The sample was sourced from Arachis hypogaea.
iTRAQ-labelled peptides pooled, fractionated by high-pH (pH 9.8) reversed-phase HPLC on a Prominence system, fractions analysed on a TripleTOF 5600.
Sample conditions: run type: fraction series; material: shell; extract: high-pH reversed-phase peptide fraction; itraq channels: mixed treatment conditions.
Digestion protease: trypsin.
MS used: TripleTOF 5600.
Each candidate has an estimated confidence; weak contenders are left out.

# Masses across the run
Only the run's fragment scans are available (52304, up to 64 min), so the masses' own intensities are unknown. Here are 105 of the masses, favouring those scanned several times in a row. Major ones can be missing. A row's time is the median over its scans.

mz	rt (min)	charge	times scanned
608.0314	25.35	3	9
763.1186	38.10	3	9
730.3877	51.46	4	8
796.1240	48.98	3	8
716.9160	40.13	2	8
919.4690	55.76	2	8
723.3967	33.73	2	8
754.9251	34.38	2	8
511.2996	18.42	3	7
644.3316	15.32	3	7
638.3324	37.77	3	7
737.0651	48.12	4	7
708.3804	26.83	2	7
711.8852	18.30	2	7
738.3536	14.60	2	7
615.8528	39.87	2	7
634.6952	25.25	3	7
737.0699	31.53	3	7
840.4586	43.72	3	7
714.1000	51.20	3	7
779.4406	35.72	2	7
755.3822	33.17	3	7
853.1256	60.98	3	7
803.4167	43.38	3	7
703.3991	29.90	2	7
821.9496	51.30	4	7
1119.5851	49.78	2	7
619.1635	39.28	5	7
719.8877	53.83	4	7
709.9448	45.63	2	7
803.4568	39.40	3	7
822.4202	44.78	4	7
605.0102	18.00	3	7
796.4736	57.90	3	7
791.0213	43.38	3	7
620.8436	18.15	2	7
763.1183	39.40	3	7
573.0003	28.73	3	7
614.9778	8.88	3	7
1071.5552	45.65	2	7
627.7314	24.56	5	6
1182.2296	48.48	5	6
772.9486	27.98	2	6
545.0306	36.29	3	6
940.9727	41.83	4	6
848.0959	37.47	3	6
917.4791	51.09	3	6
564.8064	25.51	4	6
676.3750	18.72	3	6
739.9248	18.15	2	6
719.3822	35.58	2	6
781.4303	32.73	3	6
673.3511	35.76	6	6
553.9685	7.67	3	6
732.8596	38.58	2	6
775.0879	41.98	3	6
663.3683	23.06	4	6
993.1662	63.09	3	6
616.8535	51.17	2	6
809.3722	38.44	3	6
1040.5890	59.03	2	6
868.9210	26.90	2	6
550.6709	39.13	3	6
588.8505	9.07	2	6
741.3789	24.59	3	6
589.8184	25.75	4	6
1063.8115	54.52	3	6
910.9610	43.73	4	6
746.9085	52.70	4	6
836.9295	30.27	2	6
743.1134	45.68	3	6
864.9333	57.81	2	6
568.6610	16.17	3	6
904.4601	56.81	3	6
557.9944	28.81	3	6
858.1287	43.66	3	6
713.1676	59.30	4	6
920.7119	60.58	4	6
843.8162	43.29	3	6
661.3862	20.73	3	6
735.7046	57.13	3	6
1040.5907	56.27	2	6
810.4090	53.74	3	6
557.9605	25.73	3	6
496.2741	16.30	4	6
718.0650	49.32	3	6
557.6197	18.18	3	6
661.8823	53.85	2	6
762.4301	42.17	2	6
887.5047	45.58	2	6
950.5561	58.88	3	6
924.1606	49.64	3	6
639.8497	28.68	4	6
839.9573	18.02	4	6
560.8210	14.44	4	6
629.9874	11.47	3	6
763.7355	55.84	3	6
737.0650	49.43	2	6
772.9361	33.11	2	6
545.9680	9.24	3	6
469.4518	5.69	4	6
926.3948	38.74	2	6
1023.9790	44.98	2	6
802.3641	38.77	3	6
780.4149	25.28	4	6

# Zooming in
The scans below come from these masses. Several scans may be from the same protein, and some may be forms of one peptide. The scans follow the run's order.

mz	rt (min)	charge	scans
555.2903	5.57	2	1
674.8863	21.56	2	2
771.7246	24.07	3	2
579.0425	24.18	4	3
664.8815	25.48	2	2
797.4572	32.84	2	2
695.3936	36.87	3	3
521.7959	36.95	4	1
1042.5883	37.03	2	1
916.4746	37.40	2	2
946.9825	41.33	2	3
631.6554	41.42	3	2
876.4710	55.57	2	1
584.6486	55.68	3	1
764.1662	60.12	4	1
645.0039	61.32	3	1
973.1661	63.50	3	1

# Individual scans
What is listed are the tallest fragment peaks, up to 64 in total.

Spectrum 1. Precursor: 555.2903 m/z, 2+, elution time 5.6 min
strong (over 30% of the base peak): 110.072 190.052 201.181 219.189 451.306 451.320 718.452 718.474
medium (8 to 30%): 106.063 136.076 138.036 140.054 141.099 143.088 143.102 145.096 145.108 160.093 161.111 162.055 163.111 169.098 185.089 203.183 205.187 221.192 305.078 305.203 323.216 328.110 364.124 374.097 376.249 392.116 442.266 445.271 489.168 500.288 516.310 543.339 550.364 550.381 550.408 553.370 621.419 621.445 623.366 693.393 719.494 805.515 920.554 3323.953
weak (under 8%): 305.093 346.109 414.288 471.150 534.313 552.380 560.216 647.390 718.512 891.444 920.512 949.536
First choice: [Acetyl]-M[Oxidation]DSPAVK[iTRAQ8plex]
Estimated confidence: confident
Source protein: Histone H2A (Ahy_B03g068410, A0A445A9N1)
Annotation: 451.320 -> y1, 550.381 -> y2, 621.419 -> y3, 718.474 -> y4, 805.515 -> y5, 920.554 -> y6, 190.052 -> b1, 305.078 -> b2, 392.116 -> b3, 489.168 -> b4, 374.097 -> b3-H2O, 471.150 -> b4-H2O, 162.055 -> a1, 364.124 -> a3

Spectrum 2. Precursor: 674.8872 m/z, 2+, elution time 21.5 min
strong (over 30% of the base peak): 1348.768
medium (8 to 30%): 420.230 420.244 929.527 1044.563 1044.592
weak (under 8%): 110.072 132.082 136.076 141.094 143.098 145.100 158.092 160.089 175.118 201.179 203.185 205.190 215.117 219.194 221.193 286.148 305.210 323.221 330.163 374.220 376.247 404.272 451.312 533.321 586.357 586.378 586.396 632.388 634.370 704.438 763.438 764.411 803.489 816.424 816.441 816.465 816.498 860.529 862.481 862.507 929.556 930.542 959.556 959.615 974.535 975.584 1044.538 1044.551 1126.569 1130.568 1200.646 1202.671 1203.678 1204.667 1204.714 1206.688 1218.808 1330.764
First choice: [iTRAQ8plex]-DITEVIAAGR
Estimated confidence: confident
Source protein: 60S acidic ribosomal protein (Ahy_A02g005597, A0A445E7A5)
Annotation: 175.118 -> y1, 374.220 -> y4, 586.357 -> y6, 816.465 -> y8, 929.527 -> y9, 420.244 -> b1, 533.321 -> b2, 634.370 -> b3, 862.481 -> b5, 975.584 -> b6, 158.092 -> y1-NH3, 215.117 -> y2-NH3, 286.148 -> y3-NH3, 1348.768 -> precursor, 305.210 -> tag ion

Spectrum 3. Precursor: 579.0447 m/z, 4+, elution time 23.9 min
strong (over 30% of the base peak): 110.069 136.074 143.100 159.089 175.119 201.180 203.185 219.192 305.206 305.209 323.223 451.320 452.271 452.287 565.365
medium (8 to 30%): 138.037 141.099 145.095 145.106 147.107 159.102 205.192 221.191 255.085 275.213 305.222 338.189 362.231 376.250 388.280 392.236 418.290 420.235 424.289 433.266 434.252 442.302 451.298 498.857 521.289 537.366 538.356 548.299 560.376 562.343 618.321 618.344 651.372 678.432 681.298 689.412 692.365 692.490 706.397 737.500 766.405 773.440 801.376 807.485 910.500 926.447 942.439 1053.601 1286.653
First choice: [iTRAQ8plex]-AFQDC[Carbamidomethyl]INSYGSDISK[iTRAQ8plex]
Estimated confidence: probable
Source protein: CHCH domain-containing protein (Ahy_A10g050868, A0A445BAS1)
Annotation: 451.320 -> y1, 538.356 -> y2, 910.500 -> y6, 376.250 -> b1, 651.372 -> b3, 766.405 -> b4, 926.447 -> b5, 136.074 -> immonium Y

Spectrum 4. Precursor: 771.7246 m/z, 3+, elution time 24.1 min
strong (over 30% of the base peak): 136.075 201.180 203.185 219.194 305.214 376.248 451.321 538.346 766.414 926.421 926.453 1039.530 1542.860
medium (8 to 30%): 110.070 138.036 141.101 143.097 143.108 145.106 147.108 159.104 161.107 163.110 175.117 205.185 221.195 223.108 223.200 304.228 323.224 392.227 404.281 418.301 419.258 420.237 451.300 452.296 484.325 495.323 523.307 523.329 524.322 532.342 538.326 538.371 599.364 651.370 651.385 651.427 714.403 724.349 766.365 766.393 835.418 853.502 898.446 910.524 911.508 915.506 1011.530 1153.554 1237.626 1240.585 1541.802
The same neutral mass as scan 3, at another charge and at about the same time. Recurring here: that scan's b1, b3, b4, y1 and y2.
First choice: [iTRAQ8plex]-AFQDC[Carbamidomethyl]INSYGSDISK[iTRAQ8plex]
Estimated confidence: confident
Source protein: CHCH domain-containing protein (Ahy_A10g050868, A0A445BAS1)
Annotation: 451.321 -> y1, 538.346 -> y2, 651.427 -> y3, 853.502 -> y5, 910.524 -> y6, 376.248 -> b1, 523.307 -> b2, 651.370 -> b3, 766.414 -> b4, 926.421 -> b5, 1039.530 -> b6, 1153.554 -> b7, 1240.585 -> b8, 495.323 -> a2, 136.075 -> immonium Y, 305.214 -> tag ion

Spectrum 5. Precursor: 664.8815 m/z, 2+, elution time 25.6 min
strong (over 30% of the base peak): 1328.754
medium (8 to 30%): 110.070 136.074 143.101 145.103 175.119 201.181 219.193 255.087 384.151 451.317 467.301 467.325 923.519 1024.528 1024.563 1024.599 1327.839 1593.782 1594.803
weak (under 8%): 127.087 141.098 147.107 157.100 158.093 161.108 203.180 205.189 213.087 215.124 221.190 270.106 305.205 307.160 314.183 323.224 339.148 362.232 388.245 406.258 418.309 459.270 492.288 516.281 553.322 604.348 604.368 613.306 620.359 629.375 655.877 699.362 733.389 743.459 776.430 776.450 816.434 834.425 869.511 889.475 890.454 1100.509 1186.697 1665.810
First choice: [iTRAQ8plex]-TFFLGGAGVR
Estimated confidence: probable
Source protein: Chalcone-flavonone isomerase family protein (Ahy_A09g041791, A0A445BDU0)
Annotation: 175.119 -> y1, 459.270 -> y5, 516.281 -> y6, 629.375 -> y7, 776.450 -> y8, 923.519 -> y9, 406.258 -> b1, 553.322 -> b2, 158.093 -> y1-NH3, 314.183 -> y3-NH3, 655.877 -> precursor-H2O++

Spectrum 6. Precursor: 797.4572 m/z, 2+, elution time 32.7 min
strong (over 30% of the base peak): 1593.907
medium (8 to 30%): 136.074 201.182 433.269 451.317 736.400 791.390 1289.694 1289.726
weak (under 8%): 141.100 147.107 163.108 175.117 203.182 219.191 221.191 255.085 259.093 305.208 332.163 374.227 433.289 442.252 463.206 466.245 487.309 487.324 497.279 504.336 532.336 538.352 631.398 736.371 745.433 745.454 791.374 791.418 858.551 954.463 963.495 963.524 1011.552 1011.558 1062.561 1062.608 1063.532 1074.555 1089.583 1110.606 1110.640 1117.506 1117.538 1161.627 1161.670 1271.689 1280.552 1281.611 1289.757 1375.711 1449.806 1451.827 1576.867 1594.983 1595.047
First choice: [iTRAQ8plex]-QVVNIPSFMVR
Estimated confidence: probable
Source protein: Uncharacterized protein (Ahy_A10g046944, A0A445B116)
Annotation: 175.117 -> y1, 736.371 -> y6, 963.495 -> y8, 1062.561 -> y9, 1161.627 -> y10, 433.269 -> b1, 532.336 -> b2, 631.398 -> b3, 745.454 -> b4, 504.336 -> a2, 305.208 -> tag ion

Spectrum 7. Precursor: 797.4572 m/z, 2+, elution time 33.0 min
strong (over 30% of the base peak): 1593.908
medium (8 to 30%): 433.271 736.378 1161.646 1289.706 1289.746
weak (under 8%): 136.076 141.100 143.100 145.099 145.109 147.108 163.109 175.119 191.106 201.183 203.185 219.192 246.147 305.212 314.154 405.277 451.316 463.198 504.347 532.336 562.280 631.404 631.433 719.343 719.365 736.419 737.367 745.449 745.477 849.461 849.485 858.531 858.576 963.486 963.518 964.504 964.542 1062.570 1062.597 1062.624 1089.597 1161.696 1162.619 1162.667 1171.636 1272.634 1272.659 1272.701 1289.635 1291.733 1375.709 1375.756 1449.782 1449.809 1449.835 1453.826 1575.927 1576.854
The same precursor as scan 6 and at about the same time. Shared peaks include that scan's b1, b2, b3, b4, y1, y6, y9 and y10.
First choice: [iTRAQ8plex]-QVVNIPSFMVR
Estimated confidence: confident
Source protein: Uncharacterized protein (Ahy_A10g046944, A0A445B116)
Annotation: 175.119 -> y1, 736.378 -> y6, 849.461 -> y7, 1062.570 -> y9, 1161.646 -> y10, 433.271 -> b1, 532.336 -> b2, 631.404 -> b3, 745.449 -> b4, 858.531 -> b5, 405.277 -> a1, 504.347 -> a2, 1593.908 -> precursor, 463.198 -> int PSFM, 305.212 -> tag ion

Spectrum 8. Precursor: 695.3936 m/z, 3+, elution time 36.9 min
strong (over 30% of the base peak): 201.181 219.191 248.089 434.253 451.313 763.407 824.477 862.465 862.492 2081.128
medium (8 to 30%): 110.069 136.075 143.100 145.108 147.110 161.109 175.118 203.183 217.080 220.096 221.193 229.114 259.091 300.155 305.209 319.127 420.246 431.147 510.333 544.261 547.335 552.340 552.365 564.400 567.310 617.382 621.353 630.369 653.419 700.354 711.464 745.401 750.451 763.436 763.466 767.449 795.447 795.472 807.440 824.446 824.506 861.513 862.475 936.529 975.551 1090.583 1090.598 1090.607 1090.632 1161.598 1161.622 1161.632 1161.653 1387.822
First choice: [iTRAQ8plex]-EITDVLDAVGNTTK[iTRAQ8plex]
Estimated confidence: confident
Source protein: H(+)-exporting diphosphatase (Ahy_B04g068923, A0A444ZB15)
Annotation: 451.313 -> y1, 552.365 -> y2, 653.419 -> y3, 767.449 -> y4, 824.477 -> y5, 434.253 -> b1, 547.335 -> b2, 763.407 -> b4, 862.475 -> b5, 975.551 -> b6, 1090.598 -> b7, 1161.632 -> b8, 807.440 -> y5-NH3, 630.369 -> b3-H2O, 745.401 -> b4-H2O, 300.155 -> int LDA, 305.209 -> tag ion

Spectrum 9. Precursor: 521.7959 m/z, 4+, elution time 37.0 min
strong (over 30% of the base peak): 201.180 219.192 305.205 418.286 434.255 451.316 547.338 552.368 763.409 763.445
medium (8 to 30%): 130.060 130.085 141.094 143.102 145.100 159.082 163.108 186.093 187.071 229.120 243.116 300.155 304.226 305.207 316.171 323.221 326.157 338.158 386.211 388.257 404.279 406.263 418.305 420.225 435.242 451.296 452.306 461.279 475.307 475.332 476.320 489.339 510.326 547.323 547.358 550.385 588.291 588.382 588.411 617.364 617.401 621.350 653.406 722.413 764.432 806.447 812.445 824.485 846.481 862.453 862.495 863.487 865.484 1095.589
The same neutral mass as scan 8, in a different charge state and at about the same time. Recurring here: scan 8's b1, b2, b4, b5, y1, y2, y3 and y5.
First choice: [iTRAQ8plex]-EITDVLDAVGNTTK[iTRAQ8plex]
Estimated confidence: confident
Source protein: H(+)-exporting diphosphatase (Ahy_B04g068923, A0A444ZB15)
Annotation: 451.316 -> y1, 552.368 -> y2, 653.406 -> y3, 824.485 -> y5, 434.255 -> b1, 547.338 -> b2, 763.409 -> b4, 862.495 -> b5, 406.263 -> a1, 300.155 -> int LDA

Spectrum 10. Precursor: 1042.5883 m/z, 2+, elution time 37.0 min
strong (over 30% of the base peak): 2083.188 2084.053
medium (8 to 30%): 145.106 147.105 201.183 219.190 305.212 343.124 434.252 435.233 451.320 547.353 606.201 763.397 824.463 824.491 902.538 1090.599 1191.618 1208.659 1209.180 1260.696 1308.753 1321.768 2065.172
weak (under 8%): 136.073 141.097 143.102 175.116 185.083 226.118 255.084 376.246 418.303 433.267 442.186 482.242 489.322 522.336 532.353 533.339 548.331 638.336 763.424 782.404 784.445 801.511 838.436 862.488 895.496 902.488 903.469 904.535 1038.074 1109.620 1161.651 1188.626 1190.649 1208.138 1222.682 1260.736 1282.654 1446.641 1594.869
Same neutral mass as scan 8, in a different charge state and at about the same time. The peaks in common include scan 8's b1, b4, b5, b7, b8, y1 and y5.
First choice: [iTRAQ8plex]-EITDVLDAVGNTTK[iTRAQ8plex]
Estimated confidence: confident
Source protein: H(+)-exporting diphosphatase (Ahy_B04g068923, A0A444ZB15)
Annotation: 451.320 -> y1, 824.491 -> y5, 1109.620 -> y8, 1222.682 -> y9, 1321.768 -> y10, 434.252 -> b1, 547.353 -> b2, 763.424 -> b4, 862.488 -> b5, 1090.599 -> b7, 1161.651 -> b8, 1260.696 -> b9, 305.212 -> tag ion

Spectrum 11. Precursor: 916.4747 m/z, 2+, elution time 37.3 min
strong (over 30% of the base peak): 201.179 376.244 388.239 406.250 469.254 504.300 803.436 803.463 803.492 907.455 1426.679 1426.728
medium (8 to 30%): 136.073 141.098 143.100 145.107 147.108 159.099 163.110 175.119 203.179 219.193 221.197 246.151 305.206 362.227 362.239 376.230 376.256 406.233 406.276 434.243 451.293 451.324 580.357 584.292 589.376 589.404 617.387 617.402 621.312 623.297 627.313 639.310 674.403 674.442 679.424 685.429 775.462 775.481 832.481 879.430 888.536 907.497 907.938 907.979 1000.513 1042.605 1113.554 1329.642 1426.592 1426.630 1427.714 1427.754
First choice: [iTRAQ8plex]-TPSELTESVDFFR
Estimated confidence: confident
Source protein: Chalcone-flavonone isomerase family protein (Ahy_A09g041791, A0A445BDU0)
Annotation: 175.119 -> y1, 469.254 -> y3, 1113.554 -> y9, 1329.642 -> y11, 1426.679 -> y12, 832.481 -> b5, 907.455 -> precursor-H2O++

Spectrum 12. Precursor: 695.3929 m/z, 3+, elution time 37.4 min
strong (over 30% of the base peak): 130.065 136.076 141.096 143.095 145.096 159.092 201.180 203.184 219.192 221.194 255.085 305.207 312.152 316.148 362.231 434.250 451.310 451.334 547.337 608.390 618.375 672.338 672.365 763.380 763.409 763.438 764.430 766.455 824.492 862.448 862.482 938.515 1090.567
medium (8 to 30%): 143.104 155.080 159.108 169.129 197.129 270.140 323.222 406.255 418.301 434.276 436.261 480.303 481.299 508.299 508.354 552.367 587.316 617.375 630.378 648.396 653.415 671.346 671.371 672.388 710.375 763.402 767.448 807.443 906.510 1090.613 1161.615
The same precursor as scan 8. Recurring here: that scan's b5, b7, b8, y1, y2, y3, y4 and y5.
First choice: [iTRAQ8plex]-EITDVLDAVGNTTK[iTRAQ8plex]
Estimated confidence: confident
Source protein: H(+)-exporting diphosphatase (Ahy_B04g068923, A0A444ZB15)
Annotation: 451.310 -> y1, 552.367 -> y2, 653.415 -> y3, 767.448 -> y4, 824.492 -> y5, 434.250 -> b1, 547.337 -> b2, 648.396 -> b3, 763.409 -> b4, 862.482 -> b5, 1090.613 -> b7, 1161.615 -> b8, 807.443 -> y5-NH3, 906.510 -> y6-NH3, 710.375 -> y11-NH3++, 630.378 -> b3-H2O, 406.255 -> a1, 316.148 -> int TDV

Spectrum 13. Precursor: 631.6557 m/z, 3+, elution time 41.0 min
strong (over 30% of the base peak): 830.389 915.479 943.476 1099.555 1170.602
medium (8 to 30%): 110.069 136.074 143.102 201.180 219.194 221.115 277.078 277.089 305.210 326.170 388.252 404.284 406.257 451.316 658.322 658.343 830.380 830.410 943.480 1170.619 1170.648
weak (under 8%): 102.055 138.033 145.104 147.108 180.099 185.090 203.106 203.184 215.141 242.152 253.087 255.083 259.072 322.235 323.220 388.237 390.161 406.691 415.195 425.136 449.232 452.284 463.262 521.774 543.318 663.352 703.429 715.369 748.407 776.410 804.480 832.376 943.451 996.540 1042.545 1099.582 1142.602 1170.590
First choice: [iTRAQ8plex]-THDGDIVGAIM[Oxidation]ELTT
Estimated confidence: confident
Source protein: NAC-A/B domain-containing protein (Ahy_B10g103956, A0A444X4F5)
Annotation: 221.115 -> y2, 406.257 -> b1, 543.318 -> b2, 658.343 -> b3, 715.369 -> b4, 830.389 -> b5, 943.480 -> b6, 1042.545 -> b7, 521.774 -> b7++, 1099.555 -> b8, 1170.602 -> b9, 102.055 -> y1-H2O, 203.106 -> y2-H2O, 406.691 -> b5-H2O++, 915.479 -> a6, 1142.602 -> a9, 110.069 -> immonium H, 305.210 -> tag ion

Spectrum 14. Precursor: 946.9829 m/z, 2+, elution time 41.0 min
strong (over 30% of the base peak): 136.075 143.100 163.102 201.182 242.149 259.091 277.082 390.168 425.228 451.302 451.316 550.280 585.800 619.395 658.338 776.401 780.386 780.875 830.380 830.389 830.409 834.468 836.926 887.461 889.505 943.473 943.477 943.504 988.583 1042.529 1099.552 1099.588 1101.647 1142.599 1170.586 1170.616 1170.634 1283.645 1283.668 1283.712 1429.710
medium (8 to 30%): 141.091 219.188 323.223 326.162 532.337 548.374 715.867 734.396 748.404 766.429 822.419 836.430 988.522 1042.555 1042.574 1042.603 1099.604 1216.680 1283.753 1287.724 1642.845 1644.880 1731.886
The same neutral mass as scan 13, at another charge and at about the same time. Recurring here: scan 13's b3, b5, b6, b7, b8 and b9.
First choice: [iTRAQ8plex]-THDGDIVGAIM[Oxidation]ELTT
Estimated confidence: confident
Source protein: NAC-A/B domain-containing protein (Ahy_B10g103956, A0A444X4F5)
Annotation: 658.338 -> b3, 830.389 -> b5, 943.477 -> b6, 1042.555 -> b7, 1099.552 -> b8, 550.280 -> b8++, 1170.616 -> b9, 585.800 -> b9++, 1283.668 -> b10, 715.867 -> b11++, 780.386 -> b12++, 836.926 -> b13++, 887.461 -> b14++, 776.401 -> y7-H2O, 1142.599 -> a9, 242.149 -> int GAI, 390.168 -> int IM[Oxidation]E

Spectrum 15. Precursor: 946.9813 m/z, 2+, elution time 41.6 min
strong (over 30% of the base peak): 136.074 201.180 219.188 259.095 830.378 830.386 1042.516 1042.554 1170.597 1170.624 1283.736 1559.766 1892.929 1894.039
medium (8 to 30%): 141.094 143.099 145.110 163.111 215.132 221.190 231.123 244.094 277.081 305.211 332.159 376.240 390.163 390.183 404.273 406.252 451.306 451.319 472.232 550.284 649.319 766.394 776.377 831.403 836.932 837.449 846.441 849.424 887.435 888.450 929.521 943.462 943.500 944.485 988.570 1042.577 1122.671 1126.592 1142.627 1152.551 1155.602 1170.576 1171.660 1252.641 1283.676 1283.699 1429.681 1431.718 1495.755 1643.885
The same neutral mass as scan 13, in a different charge state. The peaks in common include scan 13's b5, b6, b7 and b9.
First choice: [iTRAQ8plex]-THDGDIVGAIM[Oxidation]ELTT
Estimated confidence: confident
Source protein: NAC-A/B domain-containing protein (Ahy_B10g103956, A0A444X4F5)
Annotation: 830.386 -> b5, 943.462 -> b6, 1042.554 -> b7, 550.284 -> b8++, 1170.597 -> b9, 1283.699 -> b10, 1559.766 -> b12, 836.932 -> b13++, 776.377 -> y7-H2O, 1495.755 -> b12-CH4SO, 305.211 -> tag ion

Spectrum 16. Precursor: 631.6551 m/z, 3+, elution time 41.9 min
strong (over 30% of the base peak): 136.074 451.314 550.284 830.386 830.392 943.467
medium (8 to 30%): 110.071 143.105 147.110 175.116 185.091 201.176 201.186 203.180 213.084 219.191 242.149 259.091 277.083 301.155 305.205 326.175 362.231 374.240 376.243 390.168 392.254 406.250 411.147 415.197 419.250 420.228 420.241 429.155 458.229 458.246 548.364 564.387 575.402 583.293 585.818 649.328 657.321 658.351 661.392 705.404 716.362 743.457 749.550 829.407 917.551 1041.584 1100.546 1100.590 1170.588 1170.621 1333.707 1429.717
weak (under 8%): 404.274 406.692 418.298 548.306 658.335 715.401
The same precursor as scan 13. Recurring here: scan 13's b3, b5, b6 and b9.
First choice: [iTRAQ8plex]-THDGDIVGAIM[Oxidation]ELTT
Estimated confidence: probable
Source protein: NAC-A/B domain-containing protein (Ahy_B10g103956, A0A444X4F5)
Annotation: 658.351 -> b3, 830.392 -> b5, 943.467 -> b6, 550.284 -> b8++, 1170.621 -> b9, 406.692 -> b5-H2O++, 242.149 -> int GAI, 390.168 -> int IM[Oxidation]E, 110.071 -> immonium H

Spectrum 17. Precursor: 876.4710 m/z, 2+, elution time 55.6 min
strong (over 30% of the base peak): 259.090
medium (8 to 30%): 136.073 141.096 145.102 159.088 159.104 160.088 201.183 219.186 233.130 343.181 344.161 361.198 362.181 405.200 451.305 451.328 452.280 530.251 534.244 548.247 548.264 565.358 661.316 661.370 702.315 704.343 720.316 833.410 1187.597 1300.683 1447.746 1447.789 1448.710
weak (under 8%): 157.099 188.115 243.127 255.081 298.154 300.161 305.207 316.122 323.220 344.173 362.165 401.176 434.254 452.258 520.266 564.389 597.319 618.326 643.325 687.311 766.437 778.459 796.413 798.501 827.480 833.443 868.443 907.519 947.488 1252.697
First choice: [iTRAQ8plex]-FIYVEQAFFQR
Estimated confidence: probable
Source protein: Alpha-mannosidase (Ahy_A06g029474, A0A445CTA4)
Annotation: 597.319 -> y4, 796.413 -> y6, 1187.597 -> y9, 1300.683 -> y10, 452.280 -> b1, 565.358 -> b2, 136.073 -> immonium Y

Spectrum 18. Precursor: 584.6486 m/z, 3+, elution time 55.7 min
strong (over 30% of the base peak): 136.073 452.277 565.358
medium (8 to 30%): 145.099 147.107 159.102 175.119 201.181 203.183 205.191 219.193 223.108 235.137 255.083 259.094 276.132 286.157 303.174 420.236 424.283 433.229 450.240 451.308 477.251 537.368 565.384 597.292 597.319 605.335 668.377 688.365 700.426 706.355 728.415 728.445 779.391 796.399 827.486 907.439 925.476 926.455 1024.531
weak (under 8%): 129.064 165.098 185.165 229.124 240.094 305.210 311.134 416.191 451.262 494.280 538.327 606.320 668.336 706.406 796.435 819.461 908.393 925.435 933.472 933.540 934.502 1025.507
Same neutral mass as scan 17, at another charge and at about the same time. Shared peaks include scan 17's b1, b2 and y6.
First choice: [iTRAQ8plex]-FIYVEQAFFQR
Estimated confidence: confident
Source protein: Alpha-mannosidase (Ahy_A06g029474, A0A445CTA4)
Annotation: 175.119 -> y1, 303.174 -> y2, 450.240 -> y3, 668.336 -> y5, 796.399 -> y6, 925.435 -> y7, 452.277 -> b1, 565.358 -> b2, 728.415 -> b3, 827.486 -> b4, 907.439 -> y7-H2O, 424.283 -> a1, 537.368 -> a2, 700.426 -> a3, 276.132 -> int FQ, 136.073 -> immonium Y, 305.210 -> tag ion

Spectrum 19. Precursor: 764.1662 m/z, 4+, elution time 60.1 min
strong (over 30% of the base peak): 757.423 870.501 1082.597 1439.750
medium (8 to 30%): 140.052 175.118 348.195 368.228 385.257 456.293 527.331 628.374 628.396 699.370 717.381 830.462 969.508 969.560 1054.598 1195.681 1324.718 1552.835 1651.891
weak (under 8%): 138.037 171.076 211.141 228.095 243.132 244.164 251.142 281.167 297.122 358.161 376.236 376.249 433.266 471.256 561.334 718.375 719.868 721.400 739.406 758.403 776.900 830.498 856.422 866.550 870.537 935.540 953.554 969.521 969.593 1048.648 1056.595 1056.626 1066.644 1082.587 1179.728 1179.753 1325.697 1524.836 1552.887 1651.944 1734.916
First choice: unidentified

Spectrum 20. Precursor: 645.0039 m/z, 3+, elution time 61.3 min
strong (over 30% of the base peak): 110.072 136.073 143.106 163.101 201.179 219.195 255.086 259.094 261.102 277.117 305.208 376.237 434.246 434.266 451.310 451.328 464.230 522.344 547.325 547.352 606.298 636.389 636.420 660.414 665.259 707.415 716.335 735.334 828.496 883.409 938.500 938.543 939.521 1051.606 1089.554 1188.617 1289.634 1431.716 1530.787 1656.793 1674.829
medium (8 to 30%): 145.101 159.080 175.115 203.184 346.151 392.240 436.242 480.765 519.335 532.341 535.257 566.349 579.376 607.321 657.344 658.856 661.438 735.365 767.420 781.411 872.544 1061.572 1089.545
First choice: [iTRAQ8plex]-ELIYDLFEAATGMR
Estimated confidence: confident
Source protein: NAD(P)H-quinone oxidoreductase subunit H, chloroplastic (ndhH, A0A191UJC0)
Annotation: 175.115 -> y1, 535.257 -> y5, 606.298 -> y6, 735.334 -> y7, 434.246 -> b1, 660.414 -> b3, 938.500 -> b5, 346.151 -> y3-NH3, 519.335 -> a2, 136.073 -> immonium Y, 305.208 -> tag ion

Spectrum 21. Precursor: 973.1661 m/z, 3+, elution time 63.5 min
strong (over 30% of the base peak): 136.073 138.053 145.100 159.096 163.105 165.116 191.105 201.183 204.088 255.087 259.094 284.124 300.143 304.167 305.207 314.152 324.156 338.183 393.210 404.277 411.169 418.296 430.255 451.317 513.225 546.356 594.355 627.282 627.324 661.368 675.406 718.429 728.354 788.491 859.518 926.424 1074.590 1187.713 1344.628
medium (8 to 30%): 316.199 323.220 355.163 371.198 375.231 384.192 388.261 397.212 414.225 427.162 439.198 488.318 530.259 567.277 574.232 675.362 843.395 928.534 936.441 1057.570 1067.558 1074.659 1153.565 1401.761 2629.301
First choice: [iTRAQ8plex]-LQELASQLVDLWNLM[Oxidation]DTPPEER
Estimated confidence: confident
Source protein: 65-kDa microtubule-associated protein (Ahy_A01g004680, A0A445EWU8)
Annotation: 304.167 -> y2, 530.259 -> y4, 728.354 -> y6, 843.395 -> y7, 418.296 -> b1, 546.356 -> b2, 675.406 -> b3, 788.491 -> b4, 859.518 -> b5, 1074.590 -> b7, 1187.713 -> b8, 1401.761 -> b10, 513.225 -> y4-NH3, 926.424 -> y8-CH4SO, 928.534 -> b6-H2O, 1057.570 -> b7-NH3, 324.156 -> int PPE

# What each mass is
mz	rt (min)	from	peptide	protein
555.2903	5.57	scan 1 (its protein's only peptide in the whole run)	[Acetyl]-M[Oxidation]DSPAVK[iTRAQ8plex]	Histone H2A (A0A445A9N1) (rests on one peptide)
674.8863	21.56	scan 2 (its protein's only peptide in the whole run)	[iTRAQ8plex]-DITEVIAAGR	60S acidic ribosomal protein (A0A445E7A5) (rests on one peptide)
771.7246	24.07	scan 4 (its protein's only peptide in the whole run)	[iTRAQ8plex]-AFQDC[Carbamidomethyl]INSYGSDISK[iTRAQ8plex]	CHCH domain-containing protein (A0A445BAS1) (rests on one peptide)
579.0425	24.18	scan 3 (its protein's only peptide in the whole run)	[iTRAQ8plex]-AFQDC[Carbamidomethyl]INSYGSDISK[iTRAQ8plex]	CHCH domain-containing protein (A0A445BAS1) (rests on one peptide)
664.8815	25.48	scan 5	[iTRAQ8plex]-TFFLGGAGVR	Chalcone-flavonone isomerase family protein (A0A445BDU0)
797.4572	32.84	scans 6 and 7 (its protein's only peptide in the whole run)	[iTRAQ8plex]-QVVNIPSFMVR	Uncharacterized protein (A0A445B116) (rests on one peptide)
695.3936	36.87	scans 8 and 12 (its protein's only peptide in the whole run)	[iTRAQ8plex]-EITDVLDAVGNTTK[iTRAQ8plex]	H(+)-exporting diphosphatase (A0A444ZB15) (rests on one peptide)
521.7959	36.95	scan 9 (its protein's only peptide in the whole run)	[iTRAQ8plex]-EITDVLDAVGNTTK[iTRAQ8plex]	H(+)-exporting diphosphatase (A0A444ZB15) (rests on one peptide)
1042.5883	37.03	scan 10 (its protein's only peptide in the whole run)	[iTRAQ8plex]-EITDVLDAVGNTTK[iTRAQ8plex]	H(+)-exporting diphosphatase (A0A444ZB15) (rests on one peptide)
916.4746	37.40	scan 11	[iTRAQ8plex]-TPSELTESVDFFR	Chalcone-flavonone isomerase family protein (A0A445BDU0)
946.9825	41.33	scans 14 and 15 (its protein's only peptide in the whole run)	[iTRAQ8plex]-THDGDIVGAIM[Oxidation]ELTT	NAC-A/B domain-containing protein (A0A444X4F5) (rests on one peptide)
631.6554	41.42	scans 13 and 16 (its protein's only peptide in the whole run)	[iTRAQ8plex]-THDGDIVGAIM[Oxidation]ELTT	NAC-A/B domain-containing protein (A0A444X4F5) (rests on one peptide)
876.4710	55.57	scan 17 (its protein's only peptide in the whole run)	[iTRAQ8plex]-FIYVEQAFFQR	Alpha-mannosidase (A0A445CTA4) (rests on one peptide)
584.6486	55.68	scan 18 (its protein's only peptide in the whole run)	[iTRAQ8plex]-FIYVEQAFFQR	Alpha-mannosidase (A0A445CTA4) (rests on one peptide)
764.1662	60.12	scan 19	no label	-
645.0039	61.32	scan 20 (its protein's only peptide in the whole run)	[iTRAQ8plex]-ELIYDLFEAATGMR	ndhH (rests on one peptide)
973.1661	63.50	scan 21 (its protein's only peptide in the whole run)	[iTRAQ8plex]-LQELASQLVDLWNLM[Oxidation]DTPPEER	65-kDa microtubule-associated protein (A0A445EWU8) (rests on one peptide)

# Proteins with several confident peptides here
- Scans 5 and 11: 2 peptides of Chalcone-flavonone isomerase family protein (Ahy_A09g041791, A0A445BDU0). These scans cover residues 29-38 and 72-84 of its 255 residues.